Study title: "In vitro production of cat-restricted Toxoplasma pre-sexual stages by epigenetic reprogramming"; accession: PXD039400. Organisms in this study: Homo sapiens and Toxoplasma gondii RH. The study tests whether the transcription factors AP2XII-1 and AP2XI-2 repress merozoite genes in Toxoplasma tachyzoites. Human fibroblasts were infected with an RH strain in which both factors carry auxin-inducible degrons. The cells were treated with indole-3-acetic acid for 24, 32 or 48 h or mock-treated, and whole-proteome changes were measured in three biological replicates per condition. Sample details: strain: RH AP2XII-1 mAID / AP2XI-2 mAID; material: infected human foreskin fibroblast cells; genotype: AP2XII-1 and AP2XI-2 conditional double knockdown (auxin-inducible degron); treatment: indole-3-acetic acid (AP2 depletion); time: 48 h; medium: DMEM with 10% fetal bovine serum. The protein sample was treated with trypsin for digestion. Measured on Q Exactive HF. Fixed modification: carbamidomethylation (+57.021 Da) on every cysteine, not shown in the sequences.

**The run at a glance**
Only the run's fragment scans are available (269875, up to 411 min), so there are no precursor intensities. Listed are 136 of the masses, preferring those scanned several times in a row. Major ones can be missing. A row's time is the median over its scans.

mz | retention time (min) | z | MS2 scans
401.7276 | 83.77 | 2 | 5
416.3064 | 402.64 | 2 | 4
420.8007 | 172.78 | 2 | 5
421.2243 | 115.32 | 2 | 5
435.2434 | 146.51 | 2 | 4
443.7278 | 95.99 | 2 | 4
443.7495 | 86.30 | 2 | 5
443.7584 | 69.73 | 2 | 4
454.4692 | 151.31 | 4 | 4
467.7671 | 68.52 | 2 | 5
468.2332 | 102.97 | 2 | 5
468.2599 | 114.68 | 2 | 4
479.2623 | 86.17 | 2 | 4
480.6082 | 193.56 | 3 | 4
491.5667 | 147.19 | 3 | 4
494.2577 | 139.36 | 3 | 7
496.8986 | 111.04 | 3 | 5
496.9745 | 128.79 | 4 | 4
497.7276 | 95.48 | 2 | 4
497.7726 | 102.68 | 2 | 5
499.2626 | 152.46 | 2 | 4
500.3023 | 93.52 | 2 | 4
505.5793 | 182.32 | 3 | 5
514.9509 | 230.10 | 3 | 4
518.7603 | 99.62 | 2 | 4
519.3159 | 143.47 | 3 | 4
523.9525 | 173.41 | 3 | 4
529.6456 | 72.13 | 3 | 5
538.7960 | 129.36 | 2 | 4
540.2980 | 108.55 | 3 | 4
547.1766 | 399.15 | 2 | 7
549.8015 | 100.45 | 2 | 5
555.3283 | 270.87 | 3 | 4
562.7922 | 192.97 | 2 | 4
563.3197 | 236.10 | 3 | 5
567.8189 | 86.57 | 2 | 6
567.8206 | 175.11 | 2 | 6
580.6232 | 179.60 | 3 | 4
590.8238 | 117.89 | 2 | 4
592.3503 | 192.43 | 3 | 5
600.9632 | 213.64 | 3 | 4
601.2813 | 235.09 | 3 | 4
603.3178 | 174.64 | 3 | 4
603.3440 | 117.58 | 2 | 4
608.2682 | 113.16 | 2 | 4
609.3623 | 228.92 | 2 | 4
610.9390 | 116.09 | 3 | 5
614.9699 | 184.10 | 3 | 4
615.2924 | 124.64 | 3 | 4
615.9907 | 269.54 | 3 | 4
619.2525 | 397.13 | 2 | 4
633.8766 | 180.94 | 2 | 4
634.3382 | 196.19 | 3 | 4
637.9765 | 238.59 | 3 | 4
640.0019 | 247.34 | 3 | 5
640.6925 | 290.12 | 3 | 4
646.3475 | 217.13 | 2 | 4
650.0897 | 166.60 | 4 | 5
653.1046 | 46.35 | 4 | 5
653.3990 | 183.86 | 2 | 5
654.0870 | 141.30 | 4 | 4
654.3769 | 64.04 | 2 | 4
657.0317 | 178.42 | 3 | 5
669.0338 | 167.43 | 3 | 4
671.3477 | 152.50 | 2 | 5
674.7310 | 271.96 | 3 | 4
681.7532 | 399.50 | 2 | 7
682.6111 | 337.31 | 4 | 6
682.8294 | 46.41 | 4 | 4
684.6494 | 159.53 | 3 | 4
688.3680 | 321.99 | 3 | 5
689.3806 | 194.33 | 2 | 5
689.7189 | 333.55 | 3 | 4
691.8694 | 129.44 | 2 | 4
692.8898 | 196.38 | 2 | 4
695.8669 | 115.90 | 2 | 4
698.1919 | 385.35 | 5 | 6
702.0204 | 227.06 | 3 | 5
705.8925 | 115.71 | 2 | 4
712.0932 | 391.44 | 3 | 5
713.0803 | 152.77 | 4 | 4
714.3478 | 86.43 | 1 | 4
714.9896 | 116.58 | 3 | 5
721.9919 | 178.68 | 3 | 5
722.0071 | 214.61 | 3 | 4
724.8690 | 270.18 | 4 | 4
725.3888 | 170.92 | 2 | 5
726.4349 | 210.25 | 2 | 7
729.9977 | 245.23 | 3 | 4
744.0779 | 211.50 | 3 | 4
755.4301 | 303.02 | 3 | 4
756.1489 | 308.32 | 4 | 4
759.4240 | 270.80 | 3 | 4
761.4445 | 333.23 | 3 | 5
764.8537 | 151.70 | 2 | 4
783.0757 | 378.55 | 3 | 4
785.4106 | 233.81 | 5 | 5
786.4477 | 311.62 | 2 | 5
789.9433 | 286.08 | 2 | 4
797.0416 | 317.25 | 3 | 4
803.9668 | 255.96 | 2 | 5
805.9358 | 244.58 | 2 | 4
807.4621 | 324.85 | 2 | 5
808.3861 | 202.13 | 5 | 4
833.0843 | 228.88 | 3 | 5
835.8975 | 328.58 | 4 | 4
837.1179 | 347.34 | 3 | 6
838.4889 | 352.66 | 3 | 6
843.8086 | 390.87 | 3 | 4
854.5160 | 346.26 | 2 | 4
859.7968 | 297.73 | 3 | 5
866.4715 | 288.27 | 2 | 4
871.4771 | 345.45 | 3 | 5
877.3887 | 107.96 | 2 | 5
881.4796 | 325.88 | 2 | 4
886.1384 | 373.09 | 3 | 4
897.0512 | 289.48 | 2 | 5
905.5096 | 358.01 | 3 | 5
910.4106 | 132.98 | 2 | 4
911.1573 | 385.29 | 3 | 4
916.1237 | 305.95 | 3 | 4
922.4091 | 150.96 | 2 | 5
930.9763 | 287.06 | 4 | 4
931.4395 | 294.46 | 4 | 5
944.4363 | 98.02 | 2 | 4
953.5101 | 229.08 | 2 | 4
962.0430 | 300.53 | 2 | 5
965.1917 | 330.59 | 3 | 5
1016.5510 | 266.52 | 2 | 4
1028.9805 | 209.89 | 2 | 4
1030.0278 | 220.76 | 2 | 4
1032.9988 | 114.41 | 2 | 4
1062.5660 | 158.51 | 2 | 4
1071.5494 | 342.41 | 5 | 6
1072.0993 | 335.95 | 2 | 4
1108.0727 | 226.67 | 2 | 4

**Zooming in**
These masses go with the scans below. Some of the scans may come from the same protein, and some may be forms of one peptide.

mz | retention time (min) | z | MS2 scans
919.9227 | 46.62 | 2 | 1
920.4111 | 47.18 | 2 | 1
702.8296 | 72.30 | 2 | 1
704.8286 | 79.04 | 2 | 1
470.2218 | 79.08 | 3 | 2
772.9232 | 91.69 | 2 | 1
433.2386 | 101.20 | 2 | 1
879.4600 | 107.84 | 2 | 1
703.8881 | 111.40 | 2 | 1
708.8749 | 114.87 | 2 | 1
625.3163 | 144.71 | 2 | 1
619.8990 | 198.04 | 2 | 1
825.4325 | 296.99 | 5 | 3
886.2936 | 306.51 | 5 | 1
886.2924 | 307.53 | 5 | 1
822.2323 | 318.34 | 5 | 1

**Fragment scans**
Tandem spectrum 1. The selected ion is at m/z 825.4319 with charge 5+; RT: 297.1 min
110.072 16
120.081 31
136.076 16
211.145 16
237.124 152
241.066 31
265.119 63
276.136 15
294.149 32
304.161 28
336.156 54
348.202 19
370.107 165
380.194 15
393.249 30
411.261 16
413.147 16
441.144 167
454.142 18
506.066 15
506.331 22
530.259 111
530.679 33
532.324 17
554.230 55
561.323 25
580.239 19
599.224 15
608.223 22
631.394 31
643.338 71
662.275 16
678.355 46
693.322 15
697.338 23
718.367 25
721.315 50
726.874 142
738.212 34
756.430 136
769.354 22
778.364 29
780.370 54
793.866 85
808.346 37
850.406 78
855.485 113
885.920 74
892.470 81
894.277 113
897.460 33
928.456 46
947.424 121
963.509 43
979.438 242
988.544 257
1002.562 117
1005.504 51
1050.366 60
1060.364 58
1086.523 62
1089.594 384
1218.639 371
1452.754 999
Plausible peptides:
  TYALPIHVNAM(+15.99)ISPEDEHLPLVTLPHESFVLLPEER (very likely)
From: Cleft lip and palate transmembrane protein 1 (Clptm1) protein (TGRH88_003160, A0A7J6KE57, Toxoplasma gondii)
Interpreted peaks: 110.072 Imm-H, 120.081 Imm-F, 136.076 Imm-Y, 211.145 int LP, 237.124 a2, 265.119 b2, 304.161 y2, 336.156 b3, 348.202 int PIH, 380.194 int EHL, 411.261 int PLVT, 530.259 y4, 643.338 y5, 678.355 y11 2+, 718.367 y12-NH3 2+, 721.315 int PEDEHL, 726.874 y12 2+, 756.430 y6, 855.485 y7, 988.544 y17 2+, 1002.562 y8, 1089.594 y9, 1218.639 y10, 1452.754 y12

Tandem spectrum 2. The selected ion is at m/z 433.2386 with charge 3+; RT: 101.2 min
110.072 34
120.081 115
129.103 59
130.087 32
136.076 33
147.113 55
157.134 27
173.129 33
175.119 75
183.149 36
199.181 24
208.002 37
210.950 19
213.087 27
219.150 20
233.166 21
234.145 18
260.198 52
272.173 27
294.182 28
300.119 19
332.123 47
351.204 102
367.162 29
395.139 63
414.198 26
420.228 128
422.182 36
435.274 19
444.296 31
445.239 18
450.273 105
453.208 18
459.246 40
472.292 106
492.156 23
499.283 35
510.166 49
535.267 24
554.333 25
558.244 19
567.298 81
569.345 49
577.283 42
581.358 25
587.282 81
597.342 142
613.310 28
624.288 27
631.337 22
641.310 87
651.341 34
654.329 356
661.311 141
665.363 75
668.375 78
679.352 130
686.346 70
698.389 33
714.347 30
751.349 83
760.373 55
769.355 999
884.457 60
Plausible peptides:
  LKEQMAFVGFK (near certain)
From: Cell migration-inducing and hyaluronan-binding protein (CEMIP, Q8WUJ3, Homo sapiens)
Interpreted peaks: 120.081 Imm-F, 129.103 y1-H2O, 130.087 y1-NH3, 147.113 y1, 294.182 y2, 351.204 y3, 450.273 y4, 567.298 b10-H2O 2+, 597.342 y5, 668.375 y6

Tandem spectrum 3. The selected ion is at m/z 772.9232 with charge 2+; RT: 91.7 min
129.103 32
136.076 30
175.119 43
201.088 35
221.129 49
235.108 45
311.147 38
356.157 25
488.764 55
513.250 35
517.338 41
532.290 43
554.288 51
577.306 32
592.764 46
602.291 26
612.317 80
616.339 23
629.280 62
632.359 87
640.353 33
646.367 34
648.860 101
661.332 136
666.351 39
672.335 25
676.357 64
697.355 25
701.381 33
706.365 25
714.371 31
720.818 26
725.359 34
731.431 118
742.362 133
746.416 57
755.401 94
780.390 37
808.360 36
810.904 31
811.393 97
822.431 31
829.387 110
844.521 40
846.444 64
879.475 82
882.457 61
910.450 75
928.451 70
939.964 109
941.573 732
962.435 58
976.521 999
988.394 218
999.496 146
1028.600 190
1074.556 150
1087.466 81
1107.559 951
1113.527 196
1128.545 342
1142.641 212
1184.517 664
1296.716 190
Plausible peptides:
  TFGPNSPIVDIEKK (near certain)
From: Cleft lip and palate transmembrane protein 1 (Clptm1) protein (TGRH88_003160, A0A7J6KE57, Toxoplasma gondii)
Interpreted peaks: 129.103 y1-H2O, 221.129 a2, 356.157 int GPNS, 517.338 y4, 632.359 y5, 640.353 y12-NH3 2+, 648.860 y12 2+, 731.431 y6, 844.521 y7, 941.573 y8, 1028.600 y9, 1142.641 y10, 1296.716 y12

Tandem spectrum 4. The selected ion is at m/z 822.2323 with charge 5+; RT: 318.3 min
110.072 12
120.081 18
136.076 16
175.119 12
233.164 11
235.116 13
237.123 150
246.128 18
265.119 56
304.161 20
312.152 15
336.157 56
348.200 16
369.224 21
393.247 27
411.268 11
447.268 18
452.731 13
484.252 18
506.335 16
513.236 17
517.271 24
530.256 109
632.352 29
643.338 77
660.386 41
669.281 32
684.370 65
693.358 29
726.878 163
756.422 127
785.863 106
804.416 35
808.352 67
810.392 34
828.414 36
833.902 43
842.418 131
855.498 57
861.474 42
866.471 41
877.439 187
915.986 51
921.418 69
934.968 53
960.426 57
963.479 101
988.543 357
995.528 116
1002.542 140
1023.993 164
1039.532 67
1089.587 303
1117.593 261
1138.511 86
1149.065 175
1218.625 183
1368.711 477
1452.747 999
Compared with scan 1, the neutral mass is about 16.00 Da lighter. Shared peaks include scan 1's y6, y7, y8, y9, y10, y12, y12 2+ and y17 2+.
Plausible peptides:
  TYALPIHVNAMISPEDEHLPLVTLPHESFVLLPEER (very likely)
From: Cleft lip and palate transmembrane protein 1 (Clptm1) protein (TGRH88_003160, A0A7J6KE57, Toxoplasma gondii)
Interpreted peaks: 110.072 Imm-H, 120.081 Imm-F, 136.076 Imm-Y, 175.119 y1, 235.116 int PH, 237.123 a2, 265.119 b2, 304.161 y2, 336.157 b3, 348.200 int PIH, 447.268 int PIHV, 513.236 y4-NH3, 530.256 y4, 632.352 int PIHVNA, 643.338 y5, 726.878 y12 2+, 756.422 y6, 855.498 y7, 988.543 y17 2+, 1002.542 y8, 1089.587 y9, 1218.625 y10, 1452.747 y12

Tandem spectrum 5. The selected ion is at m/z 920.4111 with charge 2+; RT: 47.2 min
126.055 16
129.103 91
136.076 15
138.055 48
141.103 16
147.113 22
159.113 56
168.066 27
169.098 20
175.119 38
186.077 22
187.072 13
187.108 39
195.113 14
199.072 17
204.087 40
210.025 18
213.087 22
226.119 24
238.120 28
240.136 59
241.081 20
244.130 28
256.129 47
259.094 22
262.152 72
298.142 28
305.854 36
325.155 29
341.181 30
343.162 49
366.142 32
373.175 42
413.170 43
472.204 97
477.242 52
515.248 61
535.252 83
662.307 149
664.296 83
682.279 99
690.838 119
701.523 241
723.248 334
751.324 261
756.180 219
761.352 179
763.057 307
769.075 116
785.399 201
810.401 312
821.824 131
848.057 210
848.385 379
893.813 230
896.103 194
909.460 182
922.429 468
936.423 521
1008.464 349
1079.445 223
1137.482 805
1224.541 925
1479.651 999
Plausible peptides:
  SVSSPSASEASVSETGN(+0.98)SR (very likely)
From: Cleft lip and palate transmembrane protein 1 (Clptm1) protein (TGRH88_003160, A0A7J6KE57, Toxoplasma gondii)
Interpreted peaks: 159.113 a2, 169.098 b2-H2O, 175.119 y1, 187.108 b2, 256.129 b3-H2O, 262.152 y2, 343.162 b4-H2O, 472.204 int PSASE, 535.252 y5, 664.296 y6, 751.324 y7, 1008.464 y10, 1224.541 y12, 1479.651 y15

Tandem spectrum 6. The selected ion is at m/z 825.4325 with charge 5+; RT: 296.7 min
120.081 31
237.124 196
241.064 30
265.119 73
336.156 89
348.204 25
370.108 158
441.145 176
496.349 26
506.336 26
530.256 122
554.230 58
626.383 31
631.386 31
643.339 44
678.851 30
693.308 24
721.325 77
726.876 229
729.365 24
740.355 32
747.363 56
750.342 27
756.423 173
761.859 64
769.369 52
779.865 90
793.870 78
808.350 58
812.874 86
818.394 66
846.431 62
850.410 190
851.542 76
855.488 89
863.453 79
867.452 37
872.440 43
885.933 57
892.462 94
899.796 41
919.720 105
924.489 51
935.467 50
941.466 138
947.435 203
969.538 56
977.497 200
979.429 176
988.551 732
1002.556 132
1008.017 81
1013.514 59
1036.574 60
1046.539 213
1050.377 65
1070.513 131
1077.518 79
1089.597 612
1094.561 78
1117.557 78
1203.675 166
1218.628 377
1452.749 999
Same precursor as scan 1 and at about the same time. The peaks in common include that scan's y6, y7, y8, y9, y10, y12, y12 2+ and y17 2+.
Plausible peptides:
  TYALPIHVNAM(+15.99)ISPEDEHLPLVTLPHESFVLLPEER (very likely)
From: Cleft lip and palate transmembrane protein 1 (Clptm1) protein (TGRH88_003160, A0A7J6KE57, Toxoplasma gondii)
Interpreted peaks: 120.081 Imm-F, 237.124 a2, 265.119 b2, 336.156 b3, 348.204 int PIH, 530.256 y4, 643.339 y5, 726.876 y12 2+, 756.423 y6, 855.488 y7, 988.551 y17 2+, 1002.556 y8, 1036.574 y18-NH3 2+, 1089.597 y9, 1218.628 y10, 1452.749 y12

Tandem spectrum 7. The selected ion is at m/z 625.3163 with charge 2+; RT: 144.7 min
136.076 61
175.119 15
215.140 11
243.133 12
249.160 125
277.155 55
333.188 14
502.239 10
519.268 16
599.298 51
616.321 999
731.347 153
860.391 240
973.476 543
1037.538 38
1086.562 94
Plausible peptides:
  YLLEDPWGTR (near certain)
From: Cleft lip and palate transmembrane protein 1 (Clptm1) protein (TGRH88_003160, A0A7J6KE57, Toxoplasma gondii)
Interpreted peaks: 136.076 Imm-Y, 175.119 y1, 215.140 int LE-CO, 243.133 int LE, 249.160 a2, 277.155 b2, 333.188 y3, 502.239 y4-NH3, 519.268 y4, 599.298 y5-NH3, 616.321 y5, 860.391 y7, 973.476 y8, 1086.562 y9

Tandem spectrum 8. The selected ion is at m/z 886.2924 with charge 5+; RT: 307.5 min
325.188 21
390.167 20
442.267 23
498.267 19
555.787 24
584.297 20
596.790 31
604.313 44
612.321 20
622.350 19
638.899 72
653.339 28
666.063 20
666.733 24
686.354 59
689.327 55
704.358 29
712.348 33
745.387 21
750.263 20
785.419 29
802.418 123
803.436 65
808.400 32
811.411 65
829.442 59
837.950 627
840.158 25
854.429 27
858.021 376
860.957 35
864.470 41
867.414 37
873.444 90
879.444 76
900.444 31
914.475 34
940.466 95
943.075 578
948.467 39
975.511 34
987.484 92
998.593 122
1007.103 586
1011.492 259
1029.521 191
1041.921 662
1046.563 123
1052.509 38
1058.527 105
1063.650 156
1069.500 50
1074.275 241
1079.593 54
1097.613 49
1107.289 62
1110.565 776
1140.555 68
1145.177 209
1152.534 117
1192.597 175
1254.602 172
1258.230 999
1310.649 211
Plausible peptides:
  LAEATM(+15.99)HLQVPPPPVESVPEYIQIGPVLEHRPLLTASLLR (very likely)
From: Cleft lip and palate transmembrane protein 1 (Clptm1) protein (TGRH88_003160, A0A7J6KE57, Toxoplasma gondii)
Interpreted peaks: 325.188 int QVP, 390.167 int PEY, 555.787 b10 2+, 604.313 b11 2+, 638.899 y11 2+, 858.021 y15 2+, 943.075 y17 2+, 998.593 y18-NH3 2+, 1007.103 y18 2+, 1011.492 b9, 1041.921 y28 3+, 1046.563 b10-CH4SO, 1063.650 y19 2+, 1074.275 y29 3+, 1110.565 b10, 1145.177 y20 2+, 1258.230 y22 2+

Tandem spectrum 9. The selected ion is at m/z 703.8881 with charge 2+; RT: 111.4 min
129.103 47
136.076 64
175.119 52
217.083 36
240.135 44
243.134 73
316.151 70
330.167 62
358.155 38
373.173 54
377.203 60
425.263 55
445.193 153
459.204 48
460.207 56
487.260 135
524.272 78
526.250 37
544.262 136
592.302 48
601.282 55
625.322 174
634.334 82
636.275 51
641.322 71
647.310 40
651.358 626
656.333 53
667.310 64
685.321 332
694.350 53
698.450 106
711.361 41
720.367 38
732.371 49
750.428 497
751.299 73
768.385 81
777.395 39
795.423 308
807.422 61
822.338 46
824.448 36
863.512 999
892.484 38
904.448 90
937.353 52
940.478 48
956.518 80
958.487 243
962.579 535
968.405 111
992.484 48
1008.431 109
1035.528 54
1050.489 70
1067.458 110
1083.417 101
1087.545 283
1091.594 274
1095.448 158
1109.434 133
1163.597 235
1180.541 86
Plausible peptides:
  SDLEVIVPEHLR (near certain)
From: Cleft lip and palate transmembrane protein 1 (Clptm1) protein (TGRH88_003160, A0A7J6KE57, Toxoplasma gondii)
Interpreted peaks: 175.119 y1, 316.151 b3, 425.263 y3, 445.193 b4, 526.250 b5-H2O, 544.262 b5, 634.334 y5-NH3, 651.358 y5, 750.428 y6, 863.512 y7, 962.579 y8

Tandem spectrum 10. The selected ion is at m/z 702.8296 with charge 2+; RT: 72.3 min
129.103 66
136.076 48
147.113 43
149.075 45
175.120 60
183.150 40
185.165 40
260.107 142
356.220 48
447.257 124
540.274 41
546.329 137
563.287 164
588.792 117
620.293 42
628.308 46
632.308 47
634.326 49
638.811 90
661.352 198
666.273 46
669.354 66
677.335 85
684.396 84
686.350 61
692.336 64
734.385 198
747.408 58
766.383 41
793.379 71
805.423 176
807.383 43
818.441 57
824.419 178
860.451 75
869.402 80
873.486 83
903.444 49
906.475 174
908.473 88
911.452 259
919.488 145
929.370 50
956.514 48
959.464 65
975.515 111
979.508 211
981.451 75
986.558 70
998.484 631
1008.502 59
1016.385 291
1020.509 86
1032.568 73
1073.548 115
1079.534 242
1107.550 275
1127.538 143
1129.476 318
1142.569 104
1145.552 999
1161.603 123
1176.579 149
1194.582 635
Plausible peptides:
  MQFSSYDVNSVK (near certain)
From: Cleft lip and palate transmembrane protein 1 (Clptm1) protein (TGRH88_003160, A0A7J6KE57, Toxoplasma gondii)
Interpreted peaks: 129.103 y1-H2O, 136.076 Imm-Y, 147.113 y1, 260.107 b2, 447.257 y4, 546.329 y5, 628.308 y11-H2O 2+, 661.352 y6, 807.383 y7-NH3, 824.419 y7, 911.452 y8, 981.451 y9-NH3, 998.484 y9, 1127.538 y10-H2O, 1145.552 y10

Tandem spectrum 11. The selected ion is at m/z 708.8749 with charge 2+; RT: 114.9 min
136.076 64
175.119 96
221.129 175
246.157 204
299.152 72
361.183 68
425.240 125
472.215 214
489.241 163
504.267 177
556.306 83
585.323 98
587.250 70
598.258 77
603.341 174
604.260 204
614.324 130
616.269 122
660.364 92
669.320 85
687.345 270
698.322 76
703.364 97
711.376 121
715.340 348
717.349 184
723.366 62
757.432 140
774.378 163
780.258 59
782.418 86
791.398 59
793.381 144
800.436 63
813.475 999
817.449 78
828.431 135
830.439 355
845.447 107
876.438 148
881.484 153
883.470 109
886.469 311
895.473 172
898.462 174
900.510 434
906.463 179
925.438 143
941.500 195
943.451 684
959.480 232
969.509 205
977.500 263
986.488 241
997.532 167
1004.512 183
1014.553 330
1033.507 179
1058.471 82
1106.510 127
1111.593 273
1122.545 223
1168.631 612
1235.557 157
Against scan 3, the neutral mass is about 128.10 Da lighter. Moved by the same mass: scan 3's y5 to 504.267 (y4 here), y6 to 603.341 (y5 here), y8 to 813.475 (y7 here), y9 to 900.510 (y8 here), y10 to 1014.553 (y9 here).
Plausible peptides:
  TFGPNSPIVDIEK (near certain)
From: Cleft lip and palate transmembrane protein 1 (Clptm1) protein (TGRH88_003160, A0A7J6KE57, Toxoplasma gondii)
Interpreted peaks: 221.129 a2, 425.240 int PIVD, 504.267 y4, 556.306 y10 2+, 585.323 y5-H2O, 587.250 b6-NH3, 603.341 y5, 813.475 y7, 883.470 y8-NH3, 895.473 b9-H2O, 900.510 y8, 997.532 y9-NH3, 1014.553 y9, 1111.593 y10, 1168.631 y11

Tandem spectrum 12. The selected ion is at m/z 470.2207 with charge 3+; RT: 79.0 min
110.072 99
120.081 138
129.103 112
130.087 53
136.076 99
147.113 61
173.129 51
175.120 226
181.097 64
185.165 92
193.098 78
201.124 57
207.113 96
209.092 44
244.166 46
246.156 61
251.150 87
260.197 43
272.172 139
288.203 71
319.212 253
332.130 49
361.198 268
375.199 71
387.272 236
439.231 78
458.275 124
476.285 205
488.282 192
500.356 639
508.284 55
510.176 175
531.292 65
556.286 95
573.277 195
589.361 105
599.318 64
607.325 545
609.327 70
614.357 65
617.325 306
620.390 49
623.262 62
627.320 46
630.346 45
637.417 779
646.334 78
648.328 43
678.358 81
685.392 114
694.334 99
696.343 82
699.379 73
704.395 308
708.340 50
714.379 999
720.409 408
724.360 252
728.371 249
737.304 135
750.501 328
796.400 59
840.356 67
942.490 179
Plausible peptides:
  HPDCINVPDWR (very likely)
From: Cell migration-inducing and hyaluronan-binding protein (CEMIP, Q8WUJ3, Homo sapiens)
Interpreted peaks: 110.072 Imm-H, 175.120 y1, 361.198 y2, 510.176 b4, 573.277 y4, 623.262 b5, 737.304 b6

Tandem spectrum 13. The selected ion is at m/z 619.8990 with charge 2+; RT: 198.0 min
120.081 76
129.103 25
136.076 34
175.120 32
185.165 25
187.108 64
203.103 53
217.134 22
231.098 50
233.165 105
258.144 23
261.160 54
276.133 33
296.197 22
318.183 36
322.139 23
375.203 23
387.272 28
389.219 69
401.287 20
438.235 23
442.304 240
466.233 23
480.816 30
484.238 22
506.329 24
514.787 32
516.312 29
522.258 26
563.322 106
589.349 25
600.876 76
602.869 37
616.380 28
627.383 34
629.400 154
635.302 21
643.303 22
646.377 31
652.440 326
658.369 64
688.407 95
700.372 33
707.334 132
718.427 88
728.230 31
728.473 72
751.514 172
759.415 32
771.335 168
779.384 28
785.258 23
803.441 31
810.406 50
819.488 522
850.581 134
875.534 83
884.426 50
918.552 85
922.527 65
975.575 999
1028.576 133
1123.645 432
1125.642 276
Plausible peptides:
  IFQVVPIPVVK (near certain)
From: Cell migration-inducing and hyaluronan-binding protein (CEMIP, Q8WUJ3, Homo sapiens)
Interpreted peaks: 120.081 Imm-F, 129.103 y1-H2O, 233.165 a2, 261.160 b2, 389.219 b3, 442.304 y4, 652.440 y6, 751.514 y7, 850.581 y8

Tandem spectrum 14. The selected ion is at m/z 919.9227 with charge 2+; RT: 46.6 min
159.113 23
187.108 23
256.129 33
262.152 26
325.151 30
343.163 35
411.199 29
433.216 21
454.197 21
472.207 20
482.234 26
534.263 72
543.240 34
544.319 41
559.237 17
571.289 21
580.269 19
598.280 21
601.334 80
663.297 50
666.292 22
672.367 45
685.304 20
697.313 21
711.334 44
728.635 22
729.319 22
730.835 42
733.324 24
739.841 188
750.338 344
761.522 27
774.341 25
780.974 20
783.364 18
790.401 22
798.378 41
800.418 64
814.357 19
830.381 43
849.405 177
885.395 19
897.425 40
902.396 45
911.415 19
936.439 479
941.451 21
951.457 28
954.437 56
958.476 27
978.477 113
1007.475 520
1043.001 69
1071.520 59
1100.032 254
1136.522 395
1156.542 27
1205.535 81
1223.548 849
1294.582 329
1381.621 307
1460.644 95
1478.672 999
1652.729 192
Against scan 5, this peptide measures about 0.98 Da lighter. The peaks in common include that scan's b2 and y2. Moved by the same mass: scan 5's y5 to 534.263, y7 to 750.338, y10 to 1007.475, y12 to 1223.548, y15 to 1478.672.
Plausible peptides:
  SVSSPSASEASVSETGNSR (near certain)
From: Cleft lip and palate transmembrane protein 1 (Clptm1) protein (TGRH88_003160, A0A7J6KE57, Toxoplasma gondii)
Interpreted peaks: 159.113 a2, 187.108 b2, 256.129 b3-H2O, 262.152 y2, 343.163 b4-H2O, 433.216 y4, 472.207 int PSASE, 534.263 y5, 543.240 int PSASEA, 598.280 b7-H2O, 730.835 y15-H2O 2+, 739.841 y15 2+, 750.338 y7, 814.357 b9-H2O, 849.405 y8, 885.395 b10-H2O, 911.415 parent-NH3 2+, 936.439 y9, 1007.475 y10, 1136.522 y11, 1205.535 y12-H2O, 1223.548 y12, 1294.582 y13, 1381.621 y14, 1478.672 y15, 1652.729 y17

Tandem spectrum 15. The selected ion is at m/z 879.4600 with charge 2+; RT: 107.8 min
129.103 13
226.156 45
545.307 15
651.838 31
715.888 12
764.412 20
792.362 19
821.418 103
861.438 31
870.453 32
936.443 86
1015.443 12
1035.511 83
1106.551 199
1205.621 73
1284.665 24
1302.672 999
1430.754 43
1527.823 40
Plausible peptides:
  ETPKPVAVDFEELQR (near certain)
From: Cleft lip and palate transmembrane protein 1 (Clptm1) protein (TGRH88_003160, A0A7J6KE57, Toxoplasma gondii)
Interpreted peaks: 226.156 int PK, 545.307 y4, 651.838 y11 2+, 715.888 y12 2+, 764.412 y13 2+, 821.418 y6, 870.453 parent-H2O 2+, 936.443 y7, 1035.511 y8, 1106.551 y9, 1205.621 y10, 1284.665 y11-H2O, 1302.672 y11, 1430.754 y12, 1527.823 y13

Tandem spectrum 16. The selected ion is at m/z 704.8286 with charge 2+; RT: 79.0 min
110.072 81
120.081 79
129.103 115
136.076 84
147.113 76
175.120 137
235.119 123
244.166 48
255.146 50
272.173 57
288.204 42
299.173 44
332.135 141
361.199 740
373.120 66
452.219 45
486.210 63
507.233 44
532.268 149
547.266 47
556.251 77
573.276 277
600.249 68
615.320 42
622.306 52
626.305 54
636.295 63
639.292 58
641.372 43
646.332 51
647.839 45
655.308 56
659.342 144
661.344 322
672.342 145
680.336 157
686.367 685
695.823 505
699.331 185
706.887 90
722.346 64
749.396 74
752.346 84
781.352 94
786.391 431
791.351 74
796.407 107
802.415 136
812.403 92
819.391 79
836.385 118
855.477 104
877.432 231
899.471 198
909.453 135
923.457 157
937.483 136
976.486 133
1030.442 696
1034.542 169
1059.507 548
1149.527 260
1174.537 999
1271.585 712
The same neutral mass as scan 12, at another charge and at about the same time. Shared peaks include scan 12's y1, y2 and y4.
Plausible peptides:
  HPDCINVPDWR (near certain)
From: Cell migration-inducing and hyaluronan-binding protein (CEMIP, Q8WUJ3, Homo sapiens)
Interpreted peaks: 110.072 Imm-H, 175.120 y1, 235.119 b2, 332.135 b3-H2O, 361.199 y2, 373.120 int PDC, 556.251 y4-NH3, 573.276 y4, 600.249 int PDCIN, 636.295 y10 2+, 672.342 y5, 695.823 parent-H2O 2+, 786.391 y6, 836.385 b7, 899.471 y7, 1030.442 b9-H2O, 1059.507 y8, 1174.537 y9, 1271.585 y10

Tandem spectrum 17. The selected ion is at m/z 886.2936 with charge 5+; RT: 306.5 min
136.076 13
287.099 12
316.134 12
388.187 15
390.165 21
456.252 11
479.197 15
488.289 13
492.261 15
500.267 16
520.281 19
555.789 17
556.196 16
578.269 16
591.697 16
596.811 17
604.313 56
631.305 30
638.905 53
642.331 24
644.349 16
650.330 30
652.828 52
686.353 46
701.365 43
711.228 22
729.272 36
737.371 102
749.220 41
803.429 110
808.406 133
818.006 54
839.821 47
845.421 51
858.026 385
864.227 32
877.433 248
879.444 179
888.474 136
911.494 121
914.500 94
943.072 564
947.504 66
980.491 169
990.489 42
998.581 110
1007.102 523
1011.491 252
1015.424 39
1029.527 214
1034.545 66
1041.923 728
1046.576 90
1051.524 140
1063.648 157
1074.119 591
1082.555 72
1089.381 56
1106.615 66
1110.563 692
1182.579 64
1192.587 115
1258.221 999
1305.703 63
The same precursor as scan 8. Shared peaks include that scan's b11 2+, y11 2+, y15 2+, y17 2+, y18 2+, y19 2+, y22 2+ and y28 3+.
Plausible peptides:
  LAEATM(+15.99)HLQVPPPPVESVPEYIQIGPVLEHRPLLTASLLR (very likely)
From: Cleft lip and palate transmembrane protein 1 (Clptm1) protein (TGRH88_003160, A0A7J6KE57, Toxoplasma gondii)
Interpreted peaks: 136.076 Imm-Y, 390.165 int PEY, 488.289 int PPPPV, 520.281 int PPPVE, 555.789 b10 2+, 604.313 b11 2+, 631.305 int PEYIQ, 638.905 y11 2+, 652.828 b12 2+, 701.365 b13 2+, 858.026 y15 2+, 943.072 y17 2+, 998.581 y18-NH3 2+, 1007.102 y18 2+, 1011.491 b9, 1041.923 y28 3+, 1063.648 y19 2+, 1106.615 y30 3+, 1110.563 b10, 1258.221 y22 2+

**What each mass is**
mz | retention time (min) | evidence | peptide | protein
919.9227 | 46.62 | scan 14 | SVSSPSASEASVSETGNSR | Cleft lip and palate transmembrane protein 1 (Clptm1) protein (A0A7J6KE57)
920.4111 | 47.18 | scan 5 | SVSSPSASEASVSETGN(+0.98)SR | Cleft lip and palate transmembrane protein 1 (Clptm1) protein (A0A7J6KE57)
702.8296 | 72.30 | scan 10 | MQFSSYDVNSVK | Cleft lip and palate transmembrane protein 1 (Clptm1) protein (A0A7J6KE57)
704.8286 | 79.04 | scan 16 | HPDCINVPDWR | CEMIP
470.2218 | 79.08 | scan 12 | HPDCINVPDWR | CEMIP
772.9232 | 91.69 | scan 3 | TFGPNSPIVDIEKK | Cleft lip and palate transmembrane protein 1 (Clptm1) protein (A0A7J6KE57)
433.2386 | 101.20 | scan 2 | LKEQMAFVGFK | CEMIP
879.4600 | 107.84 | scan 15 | ETPKPVAVDFEELQR | Cleft lip and palate transmembrane protein 1 (Clptm1) protein (A0A7J6KE57)
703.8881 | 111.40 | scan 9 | SDLEVIVPEHLR | Cleft lip and palate transmembrane protein 1 (Clptm1) protein (A0A7J6KE57)
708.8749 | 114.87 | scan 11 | TFGPNSPIVDIEK | Cleft lip and palate transmembrane protein 1 (Clptm1) protein (A0A7J6KE57)
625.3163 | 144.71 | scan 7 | YLLEDPWGTR | Cleft lip and palate transmembrane protein 1 (Clptm1) protein (A0A7J6KE57)
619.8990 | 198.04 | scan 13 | IFQVVPIPVVK | CEMIP
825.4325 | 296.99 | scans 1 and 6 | TYALPIHVNAM(+15.99)ISPEDEHLPLVTLPHESFVLLPEER | Cleft lip and palate transmembrane protein 1 (Clptm1) protein (A0A7J6KE57)
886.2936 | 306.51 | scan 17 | LAEATM(+15.99)HLQVPPPPVESVPEYIQIGPVLEHRPLLTASLLR | Cleft lip and palate transmembrane protein 1 (Clptm1) protein (A0A7J6KE57)
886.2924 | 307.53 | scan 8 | LAEATM(+15.99)HLQVPPPPVESVPEYIQIGPVLEHRPLLTASLLR | Cleft lip and palate transmembrane protein 1 (Clptm1) protein (A0A7J6KE57)
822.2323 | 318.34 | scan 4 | TYALPIHVNAMISPEDEHLPLVTLPHESFVLLPEER | Cleft lip and palate transmembrane protein 1 (Clptm1) protein (A0A7J6KE57)

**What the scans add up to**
- Scans 1, 3, 4, 5, 6, 7, 8, 9, 10, 11, 14, 15 and 17: 9 peptides of Cleft lip and palate transmembrane protein 1 (Clptm1) protein (TGRH88_003160, A0A7J6KE57, Toxoplasma gondii). These scans cover residues 130-141, 184-283, 320-331, 440-458 and 464-478 of its 619 residues.
- Scans 2, 12, 13 and 16: 3 peptides of Cell migration-inducing and hyaluronan-binding protein (CEMIP, Q8WUJ3, Homo sapiens). These scans cover residues 983-993, 1318-1328 and 1347-1357 of its 1361 residues.